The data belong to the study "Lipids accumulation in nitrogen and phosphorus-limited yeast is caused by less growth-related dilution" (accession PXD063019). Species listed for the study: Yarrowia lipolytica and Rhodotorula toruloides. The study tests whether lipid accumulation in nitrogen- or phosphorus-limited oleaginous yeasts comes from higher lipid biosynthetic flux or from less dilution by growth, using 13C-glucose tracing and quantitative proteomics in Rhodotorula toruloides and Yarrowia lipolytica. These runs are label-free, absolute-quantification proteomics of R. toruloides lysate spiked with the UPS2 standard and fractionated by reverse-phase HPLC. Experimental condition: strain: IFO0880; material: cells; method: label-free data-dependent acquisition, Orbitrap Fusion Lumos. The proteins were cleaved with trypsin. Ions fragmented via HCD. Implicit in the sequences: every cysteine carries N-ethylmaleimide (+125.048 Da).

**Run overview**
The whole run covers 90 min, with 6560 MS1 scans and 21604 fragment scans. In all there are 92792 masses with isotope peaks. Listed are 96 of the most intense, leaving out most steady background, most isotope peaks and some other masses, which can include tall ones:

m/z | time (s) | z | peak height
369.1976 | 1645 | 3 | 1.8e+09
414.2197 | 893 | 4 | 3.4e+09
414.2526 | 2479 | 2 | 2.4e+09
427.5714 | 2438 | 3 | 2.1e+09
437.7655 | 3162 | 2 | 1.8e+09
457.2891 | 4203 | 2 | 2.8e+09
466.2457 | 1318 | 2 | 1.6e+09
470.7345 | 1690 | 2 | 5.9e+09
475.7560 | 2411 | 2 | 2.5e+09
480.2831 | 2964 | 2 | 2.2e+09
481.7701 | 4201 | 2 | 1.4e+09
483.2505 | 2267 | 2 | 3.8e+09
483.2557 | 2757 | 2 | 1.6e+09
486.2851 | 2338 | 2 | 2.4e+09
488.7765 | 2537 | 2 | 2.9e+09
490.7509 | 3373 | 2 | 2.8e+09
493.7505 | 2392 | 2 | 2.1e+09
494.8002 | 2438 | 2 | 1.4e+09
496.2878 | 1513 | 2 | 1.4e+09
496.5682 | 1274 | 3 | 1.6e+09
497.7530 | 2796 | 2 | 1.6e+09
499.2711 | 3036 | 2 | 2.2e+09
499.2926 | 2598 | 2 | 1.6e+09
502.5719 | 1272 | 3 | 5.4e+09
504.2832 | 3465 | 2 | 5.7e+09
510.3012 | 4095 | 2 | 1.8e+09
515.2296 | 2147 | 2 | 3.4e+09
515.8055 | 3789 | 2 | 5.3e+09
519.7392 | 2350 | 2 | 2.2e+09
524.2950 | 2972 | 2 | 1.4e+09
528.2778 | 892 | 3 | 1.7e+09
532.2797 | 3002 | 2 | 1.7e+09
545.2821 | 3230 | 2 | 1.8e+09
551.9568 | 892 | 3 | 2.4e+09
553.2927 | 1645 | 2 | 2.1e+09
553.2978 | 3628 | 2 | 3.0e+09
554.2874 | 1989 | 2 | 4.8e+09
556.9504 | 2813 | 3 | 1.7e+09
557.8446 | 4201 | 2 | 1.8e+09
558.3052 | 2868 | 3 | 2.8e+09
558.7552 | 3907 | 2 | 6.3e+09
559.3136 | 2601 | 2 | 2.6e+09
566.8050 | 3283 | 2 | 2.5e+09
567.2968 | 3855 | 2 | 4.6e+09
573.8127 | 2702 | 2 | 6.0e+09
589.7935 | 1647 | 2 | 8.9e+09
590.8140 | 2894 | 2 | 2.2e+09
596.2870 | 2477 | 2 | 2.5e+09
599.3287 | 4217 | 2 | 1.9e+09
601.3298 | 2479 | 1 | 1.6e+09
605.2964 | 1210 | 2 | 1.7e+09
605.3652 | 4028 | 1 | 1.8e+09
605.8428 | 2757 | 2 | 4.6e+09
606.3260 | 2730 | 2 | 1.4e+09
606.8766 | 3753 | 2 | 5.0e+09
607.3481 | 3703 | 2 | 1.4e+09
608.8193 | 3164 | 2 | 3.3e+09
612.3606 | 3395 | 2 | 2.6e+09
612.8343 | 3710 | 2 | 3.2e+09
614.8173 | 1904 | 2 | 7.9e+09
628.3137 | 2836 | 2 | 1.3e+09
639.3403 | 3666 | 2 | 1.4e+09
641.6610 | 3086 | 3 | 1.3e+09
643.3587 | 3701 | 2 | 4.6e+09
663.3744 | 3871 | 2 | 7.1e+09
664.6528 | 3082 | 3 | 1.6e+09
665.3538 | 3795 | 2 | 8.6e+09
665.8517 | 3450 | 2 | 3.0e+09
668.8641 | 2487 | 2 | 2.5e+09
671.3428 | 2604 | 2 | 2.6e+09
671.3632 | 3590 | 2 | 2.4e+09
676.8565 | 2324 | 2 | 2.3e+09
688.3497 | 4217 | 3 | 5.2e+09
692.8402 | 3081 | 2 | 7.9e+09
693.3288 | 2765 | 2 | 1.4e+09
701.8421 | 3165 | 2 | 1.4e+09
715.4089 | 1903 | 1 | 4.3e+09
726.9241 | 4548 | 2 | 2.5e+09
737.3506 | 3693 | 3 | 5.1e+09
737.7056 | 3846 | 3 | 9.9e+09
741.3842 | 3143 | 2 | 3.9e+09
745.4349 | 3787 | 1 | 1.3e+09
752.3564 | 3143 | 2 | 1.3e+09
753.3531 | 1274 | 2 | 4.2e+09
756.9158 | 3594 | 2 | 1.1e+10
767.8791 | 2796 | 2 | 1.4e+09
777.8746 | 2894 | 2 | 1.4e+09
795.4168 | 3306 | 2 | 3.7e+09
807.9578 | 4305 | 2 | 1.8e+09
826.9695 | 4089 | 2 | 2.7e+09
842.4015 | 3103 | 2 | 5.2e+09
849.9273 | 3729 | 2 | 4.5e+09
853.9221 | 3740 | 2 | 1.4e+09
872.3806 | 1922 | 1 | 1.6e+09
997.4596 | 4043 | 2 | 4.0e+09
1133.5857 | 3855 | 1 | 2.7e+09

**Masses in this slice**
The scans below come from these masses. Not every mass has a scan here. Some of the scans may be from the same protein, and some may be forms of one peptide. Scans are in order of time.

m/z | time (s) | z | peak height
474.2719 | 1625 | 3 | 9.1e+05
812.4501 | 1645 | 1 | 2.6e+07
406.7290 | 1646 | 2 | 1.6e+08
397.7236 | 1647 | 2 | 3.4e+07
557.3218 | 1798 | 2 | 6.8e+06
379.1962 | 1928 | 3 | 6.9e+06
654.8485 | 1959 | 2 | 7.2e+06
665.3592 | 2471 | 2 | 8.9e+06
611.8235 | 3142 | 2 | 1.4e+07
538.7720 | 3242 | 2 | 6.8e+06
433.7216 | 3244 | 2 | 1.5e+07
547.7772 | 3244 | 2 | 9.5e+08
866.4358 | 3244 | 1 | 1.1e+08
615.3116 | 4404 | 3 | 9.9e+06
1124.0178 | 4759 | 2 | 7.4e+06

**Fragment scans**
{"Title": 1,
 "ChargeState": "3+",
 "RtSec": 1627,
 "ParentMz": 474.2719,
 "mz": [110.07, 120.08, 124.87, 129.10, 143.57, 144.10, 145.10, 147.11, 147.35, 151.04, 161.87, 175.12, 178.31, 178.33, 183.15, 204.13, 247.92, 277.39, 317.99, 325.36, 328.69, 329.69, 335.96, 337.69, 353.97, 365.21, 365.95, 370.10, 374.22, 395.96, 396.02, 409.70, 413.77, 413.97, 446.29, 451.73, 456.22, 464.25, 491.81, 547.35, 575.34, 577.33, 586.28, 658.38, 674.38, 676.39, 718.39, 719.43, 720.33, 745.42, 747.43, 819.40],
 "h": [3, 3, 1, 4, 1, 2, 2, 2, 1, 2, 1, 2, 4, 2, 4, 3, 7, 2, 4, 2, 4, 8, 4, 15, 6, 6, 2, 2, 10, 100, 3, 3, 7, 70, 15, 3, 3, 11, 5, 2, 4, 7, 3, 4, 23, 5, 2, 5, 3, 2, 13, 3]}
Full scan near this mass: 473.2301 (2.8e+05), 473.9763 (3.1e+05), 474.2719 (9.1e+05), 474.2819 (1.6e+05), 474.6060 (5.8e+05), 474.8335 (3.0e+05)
Leading candidate: HRPLATAPLSTTR
Match confidence: almost certain
Source protein: Uncharacterized protein (FGENESH: predicted gene_17.113, A0A0K3CP54)
Matched peaks:
| m/z | ion |
|---|---|
| 175.12 | y1 |
| 464.25 | y4 |
| 577.33 | y5 |
| 674.38 | y6 |
| 337.69 | y6^2 |
| 745.42 | y7 |
| 575.34 | b5 |
| 676.39 | b6 |
| 747.43 | b7 |
| 374.22 | b7^2 |
| 328.69 | y6-H2O^2 |
| 658.38 | b6-H2O |
| 329.69 | b6-H2O^2 |
| 365.21 | b7-H2O^2 |
| 547.35 | a5 |
| 719.43 | a7 |
| 110.07 | H immonium |

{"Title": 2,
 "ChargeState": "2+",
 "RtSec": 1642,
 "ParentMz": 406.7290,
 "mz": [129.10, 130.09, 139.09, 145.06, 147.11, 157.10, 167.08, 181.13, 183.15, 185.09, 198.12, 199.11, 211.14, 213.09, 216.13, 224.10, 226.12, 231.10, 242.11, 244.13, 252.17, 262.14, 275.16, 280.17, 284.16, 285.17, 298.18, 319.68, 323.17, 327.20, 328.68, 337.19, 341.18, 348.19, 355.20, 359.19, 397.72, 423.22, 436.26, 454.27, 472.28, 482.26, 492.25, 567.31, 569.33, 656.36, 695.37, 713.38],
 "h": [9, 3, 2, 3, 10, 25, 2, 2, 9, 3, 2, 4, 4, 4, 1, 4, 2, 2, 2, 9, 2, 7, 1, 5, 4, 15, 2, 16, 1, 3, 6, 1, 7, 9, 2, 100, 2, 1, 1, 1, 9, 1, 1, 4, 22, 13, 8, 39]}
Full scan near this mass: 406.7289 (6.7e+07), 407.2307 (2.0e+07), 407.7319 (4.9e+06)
Leading candidate: VGSPIPDK
Match confidence: almost certain
Source protein: GTP cyclohydrolase 1 (RHTO0S_05e09054g, A0A061AUS6)
Matched peaks:
| m/z | ion |
|---|---|
| 147.11 | y1 |
| 262.14 | y2 |
| 359.19 | y3 |
| 472.28 | y4 |
| 569.33 | y5 |
| 285.17 | y5^2 |
| 656.36 | y6 |
| 328.68 | y6^2 |
| 713.38 | y7 |
| 157.10 | b2 |
| 244.13 | b3 |
| 341.18 | b4 |
| 454.27 | b5 |
| 130.09 | y1-NH3 |
| 319.68 | y6-H2O^2 |
| 695.37 | y7-H2O |
| 348.19 | y7-H2O^2 |
| 139.09 | b2-H2O |
| 226.12 | b3-H2O |
| 323.17 | b4-H2O |
| 436.26 | b5-H2O |
| 129.10 | a2 |
| 216.13 | a3 |
| 397.72 | precursor-H2O^2 |
| 145.06 | int. GS |
| 167.08 | int. SP-H2O |
| 183.15 | int. PI-CO |
| 185.09 | int. SP |
| 211.14 | int. PI |
| 213.09 | int. PD |
| 224.10 | int. GSP-H2O |
| 242.11 | int. GSP |
| 280.17 | int. SPI-H2O |
| 298.18 | int. SPI |
| 355.20 | int. GSPI |
| 423.22 | int. PIPD |

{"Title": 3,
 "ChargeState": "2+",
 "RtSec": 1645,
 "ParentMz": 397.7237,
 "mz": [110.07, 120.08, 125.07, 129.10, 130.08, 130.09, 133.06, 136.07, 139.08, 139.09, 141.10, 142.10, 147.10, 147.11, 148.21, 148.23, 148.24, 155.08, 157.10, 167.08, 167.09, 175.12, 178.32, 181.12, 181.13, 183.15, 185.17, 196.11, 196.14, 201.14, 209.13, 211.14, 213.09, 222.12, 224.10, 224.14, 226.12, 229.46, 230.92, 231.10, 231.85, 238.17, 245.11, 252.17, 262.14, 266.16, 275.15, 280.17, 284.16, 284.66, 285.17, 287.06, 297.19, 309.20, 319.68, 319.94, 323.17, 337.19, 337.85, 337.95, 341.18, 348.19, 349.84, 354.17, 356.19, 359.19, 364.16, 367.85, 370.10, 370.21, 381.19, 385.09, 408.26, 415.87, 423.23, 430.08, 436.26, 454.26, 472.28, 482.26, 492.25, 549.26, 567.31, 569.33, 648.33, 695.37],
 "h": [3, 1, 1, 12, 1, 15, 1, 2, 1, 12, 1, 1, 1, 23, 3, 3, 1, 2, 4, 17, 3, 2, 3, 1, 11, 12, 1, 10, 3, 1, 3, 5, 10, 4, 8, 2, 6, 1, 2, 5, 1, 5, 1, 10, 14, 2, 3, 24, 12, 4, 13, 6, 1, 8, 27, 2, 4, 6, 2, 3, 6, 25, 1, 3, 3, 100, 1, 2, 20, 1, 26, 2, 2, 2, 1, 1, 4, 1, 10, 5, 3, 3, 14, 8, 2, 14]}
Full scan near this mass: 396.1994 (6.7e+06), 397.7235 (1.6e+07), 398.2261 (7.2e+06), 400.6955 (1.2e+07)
Against scan 2, this peptide measures about 18.01 Da lighter. Shared peaks include that scan's b2, y1, y2, y3, y4, y5 and y5^2. Moved by the same mass, divided by the ion's charge: scan 2's b3 to 226.12, b4 to 323.17, b5 to 436.26, y6^2 to 319.68, y7 to 695.37.
Leading candidate: VGS[-18.0106]PIPDK
Match confidence: highly likely
Source protein: GTP cyclohydrolase 1 (RHTO0S_05e09054g, A0A061AUS6)
Matched peaks:
| m/z | ion |
|---|---|
| 147.11 | y1 |
| 262.14 | y2 |
| 359.19 | y3 |
| 472.28 | y4 |
| 569.33 | y5 |
| 285.17 | y5^2 |
| 319.68 | y6^2 |
| 695.37 | y7 |
| 348.19 | y7^2 |
| 157.10 | b2 |
| 226.12 | b3 |
| 323.17 | b4 |
| 436.26 | b5 |
| 648.33 | b7 |
| 130.09 | y1-NH3 |
| 245.11 | y2-NH3 |
| 341.18 | y3-H2O |
| 454.26 | y4-H2O |
| 139.09 | b2-H2O |
| 129.10 | a2 |
| 408.26 | a5 |
| 167.08 | int. S[-18.0106]P |
| 183.15 | int. PI-CO |
| 211.14 | int. PI |
| 213.09 | int. PD |
| 224.10 | int. GS[-18.0106]P |
| 280.17 | int. S[-18.0106]PI |
| 337.19 | int. GS[-18.0106]PI |

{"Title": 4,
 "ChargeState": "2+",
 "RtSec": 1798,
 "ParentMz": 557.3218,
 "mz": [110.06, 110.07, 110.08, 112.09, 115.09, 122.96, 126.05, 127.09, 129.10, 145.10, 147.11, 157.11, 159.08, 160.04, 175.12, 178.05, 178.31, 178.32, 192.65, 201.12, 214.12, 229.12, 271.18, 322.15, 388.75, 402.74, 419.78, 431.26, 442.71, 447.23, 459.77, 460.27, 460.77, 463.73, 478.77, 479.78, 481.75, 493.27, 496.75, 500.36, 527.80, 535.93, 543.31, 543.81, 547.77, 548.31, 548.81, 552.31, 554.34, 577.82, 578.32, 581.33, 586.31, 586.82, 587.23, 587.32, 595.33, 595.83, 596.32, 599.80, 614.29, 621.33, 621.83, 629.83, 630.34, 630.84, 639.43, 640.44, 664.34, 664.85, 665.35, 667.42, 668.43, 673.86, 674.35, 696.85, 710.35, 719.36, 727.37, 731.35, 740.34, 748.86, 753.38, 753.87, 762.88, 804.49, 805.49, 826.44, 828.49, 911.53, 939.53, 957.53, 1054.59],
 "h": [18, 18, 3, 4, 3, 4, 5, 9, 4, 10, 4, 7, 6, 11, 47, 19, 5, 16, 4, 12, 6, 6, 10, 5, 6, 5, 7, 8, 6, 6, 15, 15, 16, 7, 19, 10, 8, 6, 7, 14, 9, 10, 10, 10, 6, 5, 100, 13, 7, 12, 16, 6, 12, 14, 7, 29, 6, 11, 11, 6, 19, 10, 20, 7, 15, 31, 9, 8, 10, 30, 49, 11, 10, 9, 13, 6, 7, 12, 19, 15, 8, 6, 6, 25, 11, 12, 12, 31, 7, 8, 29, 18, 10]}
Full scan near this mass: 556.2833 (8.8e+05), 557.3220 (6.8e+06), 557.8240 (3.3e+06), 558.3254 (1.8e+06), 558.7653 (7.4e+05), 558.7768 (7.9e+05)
Leading candidate: REQAEIVIR
Match confidence: highly likely
Source protein: Uncharacterized protein (FGENESH: predicted gene_17.113, A0A0K3CP54)
Matched peaks:
| m/z | ion |
|---|---|
| 175.12 | y1 |
| 500.36 | y4 |
| 828.49 | y7 |
| 957.53 | y8 |
| 614.29 | b5 |
| 727.37 | b6 |
| 826.44 | b7 |
| 939.53 | b8 |
| 157.11 | y1-H2O |
| 271.18 | y2-NH3 |
| 710.35 | b6-NH3 |
| 911.53 | a8 |
| 548.31 | precursor-H2O^2 |
| 548.81 | precursor-NH3^2 |
| 112.09 | R-NH3 immonium |

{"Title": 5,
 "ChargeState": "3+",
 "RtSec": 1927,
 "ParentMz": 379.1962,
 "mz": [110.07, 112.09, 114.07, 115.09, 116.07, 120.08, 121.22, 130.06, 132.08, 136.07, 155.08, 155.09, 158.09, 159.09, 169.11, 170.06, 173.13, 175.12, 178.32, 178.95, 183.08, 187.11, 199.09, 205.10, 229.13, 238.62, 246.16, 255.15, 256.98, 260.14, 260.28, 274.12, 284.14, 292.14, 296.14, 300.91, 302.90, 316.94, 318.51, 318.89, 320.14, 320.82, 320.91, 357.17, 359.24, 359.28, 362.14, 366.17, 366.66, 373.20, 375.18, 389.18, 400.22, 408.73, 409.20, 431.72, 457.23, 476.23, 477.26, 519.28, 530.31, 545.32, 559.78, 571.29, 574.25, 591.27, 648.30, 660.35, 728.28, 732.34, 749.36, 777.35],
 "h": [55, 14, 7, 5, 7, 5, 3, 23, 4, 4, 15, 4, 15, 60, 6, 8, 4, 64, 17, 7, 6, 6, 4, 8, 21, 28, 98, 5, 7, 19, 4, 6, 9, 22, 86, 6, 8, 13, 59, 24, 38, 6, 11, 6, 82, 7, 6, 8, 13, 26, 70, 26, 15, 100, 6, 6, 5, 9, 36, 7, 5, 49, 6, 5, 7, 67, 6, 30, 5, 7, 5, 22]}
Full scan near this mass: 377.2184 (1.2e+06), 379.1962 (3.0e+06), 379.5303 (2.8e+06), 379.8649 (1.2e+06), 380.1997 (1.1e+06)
Leading candidate: [-17.0265]-QAHRDWLAR
Match confidence: almost certain
Source protein: Uncharacterized protein (FGENESH: predicted gene_17.113, A0A0K3CP54)
Matched peaks:
| m/z | ion |
|---|---|
| 175.12 | y1 |
| 246.16 | y2 |
| 359.24 | y3 |
| 545.32 | y4 |
| 660.35 | y5 |
| 408.73 | y6^2 |
| 477.26 | y7^2 |
| 318.51 | y7^3 |
| 183.08 | b2 |
| 320.14 | b3 |
| 476.23 | b4 |
| 238.62 | b4^2 |
| 591.27 | b5 |
| 296.14 | b5^2 |
| 777.35 | b6 |
| 389.18 | b6^2 |
| 158.09 | y1-NH3 |
| 229.13 | y2-NH3 |
| 400.22 | y6-NH3^2 |
| 574.25 | b5-NH3 |
| 155.08 | a2 |
| 292.14 | a3 |
| 373.20 | precursor-H2O^3 |
| 409.20 | int. HRD |
| 110.07 | H immonium |
| 112.09 | R-NH3 immonium |
| 159.09 | W immonium |

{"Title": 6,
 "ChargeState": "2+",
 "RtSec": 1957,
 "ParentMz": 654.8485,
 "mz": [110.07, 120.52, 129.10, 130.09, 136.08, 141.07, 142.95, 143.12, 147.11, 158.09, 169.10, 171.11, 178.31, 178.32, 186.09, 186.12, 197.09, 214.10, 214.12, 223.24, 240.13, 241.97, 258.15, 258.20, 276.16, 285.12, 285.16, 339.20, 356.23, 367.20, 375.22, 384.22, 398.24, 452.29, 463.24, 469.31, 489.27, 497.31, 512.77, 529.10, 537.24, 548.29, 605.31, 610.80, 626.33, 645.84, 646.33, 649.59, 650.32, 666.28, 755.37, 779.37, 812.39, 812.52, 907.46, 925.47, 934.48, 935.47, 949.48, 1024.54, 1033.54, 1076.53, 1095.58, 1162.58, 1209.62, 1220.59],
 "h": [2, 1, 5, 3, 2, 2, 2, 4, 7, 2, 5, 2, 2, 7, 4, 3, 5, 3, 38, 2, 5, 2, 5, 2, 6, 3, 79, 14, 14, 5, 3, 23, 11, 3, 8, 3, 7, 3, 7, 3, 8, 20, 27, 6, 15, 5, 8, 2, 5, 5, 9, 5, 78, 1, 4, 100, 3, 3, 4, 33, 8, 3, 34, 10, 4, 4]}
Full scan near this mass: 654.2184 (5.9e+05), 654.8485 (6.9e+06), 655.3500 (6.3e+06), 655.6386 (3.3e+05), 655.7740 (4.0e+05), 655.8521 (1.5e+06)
Leading candidate: VNAVLGEHNVEK
Match confidence: almost certain
Source protein: BY PROTMAP: gi|472588379|gb|EMS25851.1| D-3-phosphoglycerate dehydrogenase [Rhodosporidium toruloides NP11] gi|647396169|emb|CDR38192.1| RHTO0S03e05512g1_1 [Rhodosporidium toruloides] (FGENESH: predicted gene_1.640, A0A0K3C567)
Matched peaks:
| m/z | ion |
|---|---|
| 147.11 | y1 |
| 276.16 | y2 |
| 375.22 | y3 |
| 489.27 | y4 |
| 626.33 | y5 |
| 755.37 | y6 |
| 812.39 | y7 |
| 925.47 | y8 |
| 463.24 | y8^2 |
| 1024.54 | y9 |
| 512.77 | y9^2 |
| 1095.58 | y10 |
| 548.29 | y10^2 |
| 1209.62 | y11 |
| 605.31 | y11^2 |
| 214.12 | b2 |
| 285.16 | b3 |
| 384.22 | b4 |
| 497.31 | b5 |
| 934.48 | b9 |
| 1033.54 | b10 |
| 1162.58 | b11 |
| 129.10 | y1-H2O |
| 130.09 | y1-NH3 |
| 258.15 | y2-H2O |
| 907.46 | y8-H2O |
| 197.09 | b2-NH3 |
| 367.20 | b4-NH3 |
| 186.12 | a2 |
| 356.23 | a4 |
| 469.31 | a5 |
| 645.84 | precursor-H2O^2 |
| 646.33 | precursor-NH3^2 |
| 143.12 | int. AV-CO |
| 158.09 | int. NA-CO |
| 171.11 | int. AV |
| 186.09 | int. NA |
| 398.24 | int. NAVL |
| 110.07 | H immonium |

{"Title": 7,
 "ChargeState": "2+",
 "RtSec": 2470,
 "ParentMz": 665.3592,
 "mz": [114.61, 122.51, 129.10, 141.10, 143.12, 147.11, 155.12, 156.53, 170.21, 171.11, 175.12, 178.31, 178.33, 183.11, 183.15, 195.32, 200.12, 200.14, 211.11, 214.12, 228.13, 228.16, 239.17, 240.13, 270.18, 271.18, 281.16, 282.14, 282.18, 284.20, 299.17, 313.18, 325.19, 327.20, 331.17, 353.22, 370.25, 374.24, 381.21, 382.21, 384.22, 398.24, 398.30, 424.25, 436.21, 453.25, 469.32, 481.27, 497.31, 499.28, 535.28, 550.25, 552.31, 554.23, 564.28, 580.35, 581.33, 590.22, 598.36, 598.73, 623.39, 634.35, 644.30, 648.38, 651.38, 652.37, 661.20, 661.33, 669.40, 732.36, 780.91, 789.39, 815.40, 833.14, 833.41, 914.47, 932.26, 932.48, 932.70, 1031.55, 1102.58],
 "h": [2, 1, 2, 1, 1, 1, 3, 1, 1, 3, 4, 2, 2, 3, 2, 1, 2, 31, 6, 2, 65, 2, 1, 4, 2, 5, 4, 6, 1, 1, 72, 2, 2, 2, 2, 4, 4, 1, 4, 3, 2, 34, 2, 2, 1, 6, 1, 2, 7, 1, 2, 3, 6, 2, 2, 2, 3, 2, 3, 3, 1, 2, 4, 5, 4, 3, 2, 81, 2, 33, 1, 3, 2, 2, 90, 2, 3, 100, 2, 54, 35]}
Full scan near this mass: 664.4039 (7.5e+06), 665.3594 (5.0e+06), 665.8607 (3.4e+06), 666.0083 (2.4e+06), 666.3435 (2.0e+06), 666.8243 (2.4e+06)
Leading candidate: NLAVVTAPGSTGSR
Match confidence: almost certain
Source protein: Uncharacterized protein (FGENESH: predicted gene_17.113, A0A0K3CP54)
Matched peaks:
| m/z | ion |
|---|---|
| 175.12 | y1 |
| 564.28 | y6 |
| 661.33 | y7 |
| 331.17 | y7^2 |
| 732.36 | y8 |
| 833.41 | y9 |
| 932.48 | y10 |
| 1031.55 | y11 |
| 1102.58 | y12 |
| 228.13 | b2 |
| 299.17 | b3 |
| 398.24 | b4 |
| 497.31 | b5 |
| 598.36 | b6 |
| 669.40 | b7 |
| 644.30 | y7-NH3 |
| 815.40 | y9-H2O |
| 914.47 | y10-H2O |
| 211.11 | b2-NH3 |
| 281.16 | b3-H2O |
| 282.14 | b3-NH3 |
| 381.21 | b4-NH3 |
| 580.35 | b6-H2O |
| 581.33 | b6-NH3 |
| 651.38 | b7-H2O |
| 200.14 | a2 |
| 271.18 | a3 |
| 370.25 | a4 |
| 143.12 | int. AV-CO |
| 171.11 | int. AV |
| 270.18 | int. AVV |
| 284.20 | int. LAV |

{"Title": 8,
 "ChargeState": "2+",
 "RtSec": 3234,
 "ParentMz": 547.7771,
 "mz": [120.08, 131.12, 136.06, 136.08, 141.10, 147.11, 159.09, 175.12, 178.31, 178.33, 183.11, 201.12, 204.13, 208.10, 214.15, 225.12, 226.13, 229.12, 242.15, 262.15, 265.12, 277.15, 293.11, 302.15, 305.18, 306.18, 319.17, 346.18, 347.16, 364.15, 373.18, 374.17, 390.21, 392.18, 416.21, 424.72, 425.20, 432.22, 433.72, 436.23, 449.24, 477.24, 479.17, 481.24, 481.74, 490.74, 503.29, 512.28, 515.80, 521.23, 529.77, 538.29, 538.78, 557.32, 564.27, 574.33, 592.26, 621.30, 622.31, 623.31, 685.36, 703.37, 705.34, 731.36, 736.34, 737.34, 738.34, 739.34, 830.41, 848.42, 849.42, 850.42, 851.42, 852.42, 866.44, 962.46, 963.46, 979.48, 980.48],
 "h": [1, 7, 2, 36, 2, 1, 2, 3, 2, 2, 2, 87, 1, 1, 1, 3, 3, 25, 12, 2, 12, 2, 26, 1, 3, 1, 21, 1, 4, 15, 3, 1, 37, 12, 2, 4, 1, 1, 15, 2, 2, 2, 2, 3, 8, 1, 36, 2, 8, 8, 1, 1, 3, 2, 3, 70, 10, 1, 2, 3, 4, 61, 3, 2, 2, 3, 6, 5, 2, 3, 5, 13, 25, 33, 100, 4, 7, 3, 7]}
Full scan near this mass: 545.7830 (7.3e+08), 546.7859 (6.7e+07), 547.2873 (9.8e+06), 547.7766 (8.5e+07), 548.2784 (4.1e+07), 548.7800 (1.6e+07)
Leading candidate: DIYEAIAGSR
Match confidence: almost certain
Source protein: BY PROTMAP: gi|472588379|gb|EMS25851.1| D-3-phosphoglycerate dehydrogenase [Rhodosporidium toruloides NP11] gi|647396169|emb|CDR38192.1| RHTO0S03e05512g1_1 [Rhodosporidium toruloides] (FGENESH: predicted gene_1.640, A0A0K3C567)
Matched peaks:
| m/z | ion |
|---|---|
| 175.12 | y1 |
| 262.15 | y2 |
| 319.17 | y3 |
| 390.21 | y4 |
| 503.29 | y5 |
| 574.33 | y6 |
| 703.37 | y7 |
| 866.44 | y8 |
| 433.72 | y8^2 |
| 229.12 | b2 |
| 392.18 | b3 |
| 521.23 | b4 |
| 592.26 | b5 |
| 705.34 | b6 |
| 302.15 | y3-NH3 |
| 373.18 | y4-NH3 |
| 685.36 | y7-H2O |
| 849.42 | y8-NH3 |
| 424.72 | y8-H2O^2 |
| 374.17 | b3-H2O |
| 201.12 | a2 |
| 564.27 | a5 |
| 538.78 | precursor-H2O^2 |
| 242.15 | int. IAG |
| 265.12 | int. YE-CO |
| 277.15 | int. IY |
| 293.11 | int. YE |
| 364.15 | int. YEA |
| 477.24 | int. IYEA |
| 136.08 | Y immonium |

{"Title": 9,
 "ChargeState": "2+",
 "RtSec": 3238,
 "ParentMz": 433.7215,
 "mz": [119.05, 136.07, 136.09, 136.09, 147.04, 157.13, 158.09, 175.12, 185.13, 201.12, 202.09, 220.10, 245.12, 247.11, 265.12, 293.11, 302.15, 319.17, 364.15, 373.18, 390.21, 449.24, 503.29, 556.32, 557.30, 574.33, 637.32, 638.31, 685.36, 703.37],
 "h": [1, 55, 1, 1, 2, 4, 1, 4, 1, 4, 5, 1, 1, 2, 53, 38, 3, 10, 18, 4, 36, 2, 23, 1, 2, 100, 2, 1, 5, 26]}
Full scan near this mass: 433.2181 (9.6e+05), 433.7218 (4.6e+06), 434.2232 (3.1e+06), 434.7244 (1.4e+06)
Against scan 8, this peptide measures about 228.11 Da lighter. The two peak together, so the shorter may have broken off the longer in the ion source. The peaks in common include that scan's y1, y3, y4, y5, y6 and y7. Moved by the same mass: that scan's b4 to 293.11 (b2 here), b5 to 364.15 (b3 here).
Leading candidate: YEAIAGSR
Match confidence: almost certain
Source protein: BY PROTMAP: gi|472588379|gb|EMS25851.1| D-3-phosphoglycerate dehydrogenase [Rhodosporidium toruloides NP11] gi|647396169|emb|CDR38192.1| RHTO0S03e05512g1_1 [Rhodosporidium toruloides] (FGENESH: predicted gene_1.640, A0A0K3C567)
Matched peaks:
| m/z | ion |
|---|---|
| 175.12 | y1 |
| 319.17 | y3 |
| 390.21 | y4 |
| 503.29 | y5 |
| 574.33 | y6 |
| 703.37 | y7 |
| 293.11 | b2 |
| 364.15 | b3 |
| 158.09 | y1-NH3 |
| 245.12 | y2-NH3 |
| 302.15 | y3-NH3 |
| 373.18 | y4-NH3 |
| 556.32 | y6-H2O |
| 557.30 | y6-NH3 |
| 685.36 | y7-H2O |
| 265.12 | a2 |
| 157.13 | int. AI-CO |
| 185.13 | int. AI |
| 136.07 | Y immonium |

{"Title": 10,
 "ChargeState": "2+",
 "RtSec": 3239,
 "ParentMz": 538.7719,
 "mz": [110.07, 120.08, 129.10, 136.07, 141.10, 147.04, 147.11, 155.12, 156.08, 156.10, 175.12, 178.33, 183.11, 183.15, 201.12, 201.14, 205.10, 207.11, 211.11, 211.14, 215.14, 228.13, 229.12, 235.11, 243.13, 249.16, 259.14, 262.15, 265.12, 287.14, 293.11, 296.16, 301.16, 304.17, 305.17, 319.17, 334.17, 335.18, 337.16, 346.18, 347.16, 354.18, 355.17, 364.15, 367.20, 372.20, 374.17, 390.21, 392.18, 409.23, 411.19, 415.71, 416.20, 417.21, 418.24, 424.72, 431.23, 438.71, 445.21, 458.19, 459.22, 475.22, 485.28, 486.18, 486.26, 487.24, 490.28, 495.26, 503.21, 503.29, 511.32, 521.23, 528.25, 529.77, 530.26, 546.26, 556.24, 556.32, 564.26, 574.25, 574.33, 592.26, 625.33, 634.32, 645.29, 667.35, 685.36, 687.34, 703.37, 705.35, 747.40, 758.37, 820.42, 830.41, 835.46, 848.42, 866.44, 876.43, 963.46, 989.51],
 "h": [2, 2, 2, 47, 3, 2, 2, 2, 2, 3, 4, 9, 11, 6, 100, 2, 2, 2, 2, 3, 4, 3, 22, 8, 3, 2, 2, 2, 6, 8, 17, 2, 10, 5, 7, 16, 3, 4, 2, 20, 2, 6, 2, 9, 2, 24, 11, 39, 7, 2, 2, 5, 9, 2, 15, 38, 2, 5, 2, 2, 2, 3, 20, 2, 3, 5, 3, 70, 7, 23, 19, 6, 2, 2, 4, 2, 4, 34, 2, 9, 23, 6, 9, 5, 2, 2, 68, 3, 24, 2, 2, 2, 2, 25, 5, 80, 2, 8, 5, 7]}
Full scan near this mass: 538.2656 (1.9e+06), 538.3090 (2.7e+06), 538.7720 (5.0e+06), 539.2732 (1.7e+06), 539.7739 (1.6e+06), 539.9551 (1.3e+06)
Relative to scan 8, this peptide measures about 18.01 Da lighter. The peaks in common include scan 8's b2, b3, y1, y2, y3, y4, y5 and y6. Shifted by that mass: scan 8's b4 to 503.21, b5 to 574.25, b6 to 687.34, y7 to 685.36, y8 to 848.42.
Leading candidate: DIYE[-18.0106]AIAGSR
Match confidence: highly likely
Source protein: BY PROTMAP: gi|472588379|gb|EMS25851.1| D-3-phosphoglycerate dehydrogenase [Rhodosporidium toruloides NP11] gi|647396169|emb|CDR38192.1| RHTO0S03e05512g1_1 [Rhodosporidium toruloides] (FGENESH: predicted gene_1.640, A0A0K3C567)
Matched peaks:
| m/z | ion |
|---|---|
| 175.12 | y1 |
| 262.15 | y2 |
| 319.17 | y3 |
| 390.21 | y4 |
| 503.29 | y5 |
| 574.33 | y6 |
| 685.36 | y7 |
| 848.42 | y8 |
| 424.72 | y8^2 |
| 229.12 | b2 |
| 392.18 | b3 |
| 503.21 | b4 |
| 574.25 | b5 |
| 687.34 | b6 |
| 758.37 | b7 |
| 301.16 | y3-H2O |
| 372.20 | y4-H2O |
| 485.28 | y5-H2O |
| 486.26 | y5-NH3 |
| 556.32 | y6-H2O |
| 667.35 | y7-H2O |
| 334.17 | y7-H2O^2 |
| 830.41 | y8-H2O |
| 415.71 | y8-H2O^2 |
| 416.20 | y8-NH3^2 |
| 211.11 | b2-H2O |
| 374.17 | b3-H2O |
| 556.24 | b5-H2O |
| 201.12 | a2 |
| 475.22 | a4 |
| 546.26 | a5 |
| 529.77 | precursor-H2O^2 |
| 530.26 | precursor-NH3^2 |
| 296.16 | int. E[-18.0106]AI |
| 367.20 | int. E[-18.0106]AIA |
| 459.22 | int. IYE[-18.0106]A |
| 136.07 | Y immonium |

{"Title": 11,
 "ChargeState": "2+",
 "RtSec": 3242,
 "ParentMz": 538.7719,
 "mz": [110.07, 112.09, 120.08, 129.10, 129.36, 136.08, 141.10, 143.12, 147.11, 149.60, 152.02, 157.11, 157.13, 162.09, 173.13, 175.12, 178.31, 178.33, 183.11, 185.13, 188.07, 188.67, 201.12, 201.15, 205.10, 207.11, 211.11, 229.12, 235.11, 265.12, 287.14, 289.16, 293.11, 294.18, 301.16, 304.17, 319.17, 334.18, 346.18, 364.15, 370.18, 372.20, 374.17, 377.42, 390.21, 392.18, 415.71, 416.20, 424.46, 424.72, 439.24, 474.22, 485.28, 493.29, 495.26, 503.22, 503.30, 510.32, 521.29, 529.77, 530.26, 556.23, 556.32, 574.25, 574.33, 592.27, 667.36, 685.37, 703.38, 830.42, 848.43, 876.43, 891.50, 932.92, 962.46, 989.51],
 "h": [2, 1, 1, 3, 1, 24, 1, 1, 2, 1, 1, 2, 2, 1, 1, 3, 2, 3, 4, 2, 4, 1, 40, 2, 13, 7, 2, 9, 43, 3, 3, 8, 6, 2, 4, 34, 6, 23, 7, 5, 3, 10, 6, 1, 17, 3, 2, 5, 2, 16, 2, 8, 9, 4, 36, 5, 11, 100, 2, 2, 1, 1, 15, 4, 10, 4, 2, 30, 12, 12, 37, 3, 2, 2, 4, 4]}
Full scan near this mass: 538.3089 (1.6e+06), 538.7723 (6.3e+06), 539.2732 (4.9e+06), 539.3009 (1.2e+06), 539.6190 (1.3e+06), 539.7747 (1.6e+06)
Same precursor as scan 10 and at about the same time. Shared peaks include that scan's y1, y3, y4, y5, y6, y7, y8 and y8^2.
Leading candidate: DIYE[-18.0106]AIAGSR
Match confidence: highly likely
Source protein: BY PROTMAP: gi|472588379|gb|EMS25851.1| D-3-phosphoglycerate dehydrogenase [Rhodosporidium toruloides NP11] gi|647396169|emb|CDR38192.1| RHTO0S03e05512g1_1 [Rhodosporidium toruloides] (FGENESH: predicted gene_1.640, A0A0K3C567)
Matched peaks:
| m/z | ion |
|---|---|
| 175.12 | y1 |
| 319.17 | y3 |
| 390.21 | y4 |
| 503.30 | y5 |
| 574.33 | y6 |
| 685.37 | y7 |
| 848.43 | y8 |
| 424.72 | y8^2 |
| 229.12 | b2 |
| 392.18 | b3 |
| 503.22 | b4 |
| 574.25 | b5 |
| 157.11 | y1-H2O |
| 301.16 | y3-H2O |
| 372.20 | y4-H2O |
| 485.28 | y5-H2O |
| 556.32 | y6-H2O |
| 667.36 | y7-H2O |
| 334.18 | y7-H2O^2 |
| 830.42 | y8-H2O |
| 415.71 | y8-H2O^2 |
| 416.20 | y8-NH3^2 |
| 211.11 | b2-H2O |
| 374.17 | b3-H2O |
| 201.12 | a2 |
| 529.77 | precursor-H2O^2 |
| 530.26 | precursor-NH3^2 |
| 157.13 | int. AI-CO |
| 185.13 | int. AI |
| 112.09 | R-NH3 immonium |
| 136.08 | Y immonium |

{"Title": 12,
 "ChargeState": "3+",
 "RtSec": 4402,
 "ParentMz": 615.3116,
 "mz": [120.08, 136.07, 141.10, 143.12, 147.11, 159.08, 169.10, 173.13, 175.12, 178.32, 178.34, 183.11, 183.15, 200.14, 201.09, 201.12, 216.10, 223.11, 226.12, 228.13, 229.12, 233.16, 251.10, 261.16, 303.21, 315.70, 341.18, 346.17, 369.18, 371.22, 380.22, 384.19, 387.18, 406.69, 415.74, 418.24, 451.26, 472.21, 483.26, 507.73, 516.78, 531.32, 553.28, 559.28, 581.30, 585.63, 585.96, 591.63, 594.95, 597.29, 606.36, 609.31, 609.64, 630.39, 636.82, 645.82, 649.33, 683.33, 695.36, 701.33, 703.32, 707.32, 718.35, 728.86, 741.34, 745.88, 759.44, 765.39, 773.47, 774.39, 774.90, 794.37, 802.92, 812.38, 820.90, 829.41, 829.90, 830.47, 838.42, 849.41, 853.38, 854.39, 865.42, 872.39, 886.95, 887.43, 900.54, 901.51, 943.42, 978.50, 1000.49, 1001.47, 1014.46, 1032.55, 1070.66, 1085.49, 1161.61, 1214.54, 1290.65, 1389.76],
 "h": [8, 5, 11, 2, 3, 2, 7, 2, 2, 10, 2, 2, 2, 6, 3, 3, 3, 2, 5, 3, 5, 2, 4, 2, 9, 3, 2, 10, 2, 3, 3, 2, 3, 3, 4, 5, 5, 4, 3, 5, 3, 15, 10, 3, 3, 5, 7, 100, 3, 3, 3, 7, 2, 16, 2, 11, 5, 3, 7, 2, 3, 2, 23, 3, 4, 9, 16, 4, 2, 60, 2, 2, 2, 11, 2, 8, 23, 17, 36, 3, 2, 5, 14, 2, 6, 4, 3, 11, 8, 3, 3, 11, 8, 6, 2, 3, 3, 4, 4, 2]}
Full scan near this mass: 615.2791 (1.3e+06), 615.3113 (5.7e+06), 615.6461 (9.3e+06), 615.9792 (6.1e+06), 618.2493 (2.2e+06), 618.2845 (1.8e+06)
Leading candidate: APQGTVEEMAAEVLDRK
Match confidence: almost certain
Source protein: FGENESH: predicted gene_29.1 protein (FGENESH: predicted gene_29.1, A0A0K3CWE4)
Matched peaks:
| m/z | ion |
|---|---|
| 147.11 | y1 |
| 303.21 | y2 |
| 418.24 | y3 |
| 531.32 | y4 |
| 630.39 | y5 |
| 315.70 | y5^2 |
| 759.44 | y6 |
| 380.22 | y6^2 |
| 830.47 | y7 |
| 415.74 | y7^2 |
| 901.51 | y8 |
| 451.26 | y8^2 |
| 1032.55 | y9 |
| 516.78 | y9^2 |
| 1161.61 | y10 |
| 581.30 | y10^2 |
| 1290.65 | y11 |
| 645.82 | y11^2 |
| 695.36 | y12^2 |
| 745.88 | y13^2 |
| 774.39 | y14^2 |
| 838.42 | y15^2 |
| 559.28 | y15^3 |
| 886.95 | y16^2 |
| 591.63 | y16^3 |
| 169.10 | b2 |
| 683.33 | b7 |
| 812.38 | b8 |
| 943.42 | b9 |
| 1014.46 | b10 |
| 1085.49 | b11 |
| 1214.54 | b12 |
| 849.41 | b16^2 |
| 371.22 | y6-H2O^2 |
| 636.82 | y11-H2O^2 |
| 765.39 | y14-H2O^2 |
| 829.41 | y15-H2O^2 |
| 829.90 | y15-NH3^2 |
| 794.37 | b8-H2O |
| 141.10 | a2 |
| 609.31 | precursor-H2O^3 |
| 609.64 | precursor-NH3^3 |
| 159.08 | int. GT |
| 173.13 | int. TV-CO |
| 183.11 | int. TV-H2O |
| 201.09 | int. AE |
| 201.12 | int. TV |
| 226.12 | int. PQ |
| 229.12 | int. VE |
| 384.19 | int. PQGT |
| 483.26 | int. PQGTV |

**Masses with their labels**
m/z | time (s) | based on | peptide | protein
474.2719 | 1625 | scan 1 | HRPLATAPLSTTR | Uncharacterized protein (A0A0K3CP54)
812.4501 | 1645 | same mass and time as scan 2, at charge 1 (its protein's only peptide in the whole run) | VGSPIPDK | GTP cyclohydrolase 1 (A0A061AUS6) (rests on one peptide)
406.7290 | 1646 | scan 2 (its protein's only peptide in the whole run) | VGSPIPDK | GTP cyclohydrolase 1 (A0A061AUS6) (rests on one peptide)
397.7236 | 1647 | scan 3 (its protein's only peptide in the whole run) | VGS[-18.0106]PIPDK | GTP cyclohydrolase 1 (A0A061AUS6) (rests on one peptide)
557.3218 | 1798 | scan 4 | REQAEIVIR | Uncharacterized protein (A0A0K3CP54)
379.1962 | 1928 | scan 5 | [-17.0265]-QAHRDWLAR | Uncharacterized protein (A0A0K3CP54)
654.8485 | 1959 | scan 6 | VNAVLGEHNVEK | BY PROTMAP: gi|472588379|gb|EMS25851.1| D-3-phosphoglycerate dehydrogenase [Rhodosporidium toruloides NP11] gi|647396169|emb|CDR38192.1| RHTO0S03e05512g1_1 [Rhodosporidium toruloides] (A0A0K3C567)
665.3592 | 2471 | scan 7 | NLAVVTAPGSTGSR | Uncharacterized protein (A0A0K3CP54)
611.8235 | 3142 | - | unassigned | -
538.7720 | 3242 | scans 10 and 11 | DIYE[-18.0106]AIAGSR | BY PROTMAP: gi|472588379|gb|EMS25851.1| D-3-phosphoglycerate dehydrogenase [Rhodosporidium toruloides NP11] gi|647396169|emb|CDR38192.1| RHTO0S03e05512g1_1 [Rhodosporidium toruloides] (A0A0K3C567)
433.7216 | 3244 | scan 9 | YEAIAGSR | BY PROTMAP: gi|472588379|gb|EMS25851.1| D-3-phosphoglycerate dehydrogenase [Rhodosporidium toruloides NP11] gi|647396169|emb|CDR38192.1| RHTO0S03e05512g1_1 [Rhodosporidium toruloides] (A0A0K3C567)
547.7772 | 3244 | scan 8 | DIYEAIAGSR | BY PROTMAP: gi|472588379|gb|EMS25851.1| D-3-phosphoglycerate dehydrogenase [Rhodosporidium toruloides NP11] gi|647396169|emb|CDR38192.1| RHTO0S03e05512g1_1 [Rhodosporidium toruloides] (A0A0K3C567)
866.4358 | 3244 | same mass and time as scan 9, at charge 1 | YEAIAGSR | BY PROTMAP: gi|472588379|gb|EMS25851.1| D-3-phosphoglycerate dehydrogenase [Rhodosporidium toruloides NP11] gi|647396169|emb|CDR38192.1| RHTO0S03e05512g1_1 [Rhodosporidium toruloides] (A0A0K3C567)
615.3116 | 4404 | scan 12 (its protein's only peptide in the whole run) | APQGTVEEMAAEVLDRK | FGENESH: predicted gene_29.1 protein (A0A0K3CWE4) (rests on one peptide)
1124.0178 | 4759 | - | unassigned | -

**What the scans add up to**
- Scans 1, 4, 5 and 7: 4 peptides of Uncharacterized protein (FGENESH: predicted gene_17.113, A0A0K3CP54). These scans cover residues 70-78, 372-385, 497-509 and 633-641 of its 991 residues.
- Scans 6, 8, 9, 10 and 11: 3 peptides of BY PROTMAP: gi|472588379|gb|EMS25851.1| D-3-phosphoglycerate dehydrogenase [Rhodosporidium toruloides NP11] gi|647396169|emb|CDR38192.1| RHTO0S03e05512g1_1 [Rhodosporidium toruloides] (FGENESH: predicted gene_1.640, A0A0K3C567). These scans cover residues 428-439 and 465-474 of its 483 residues.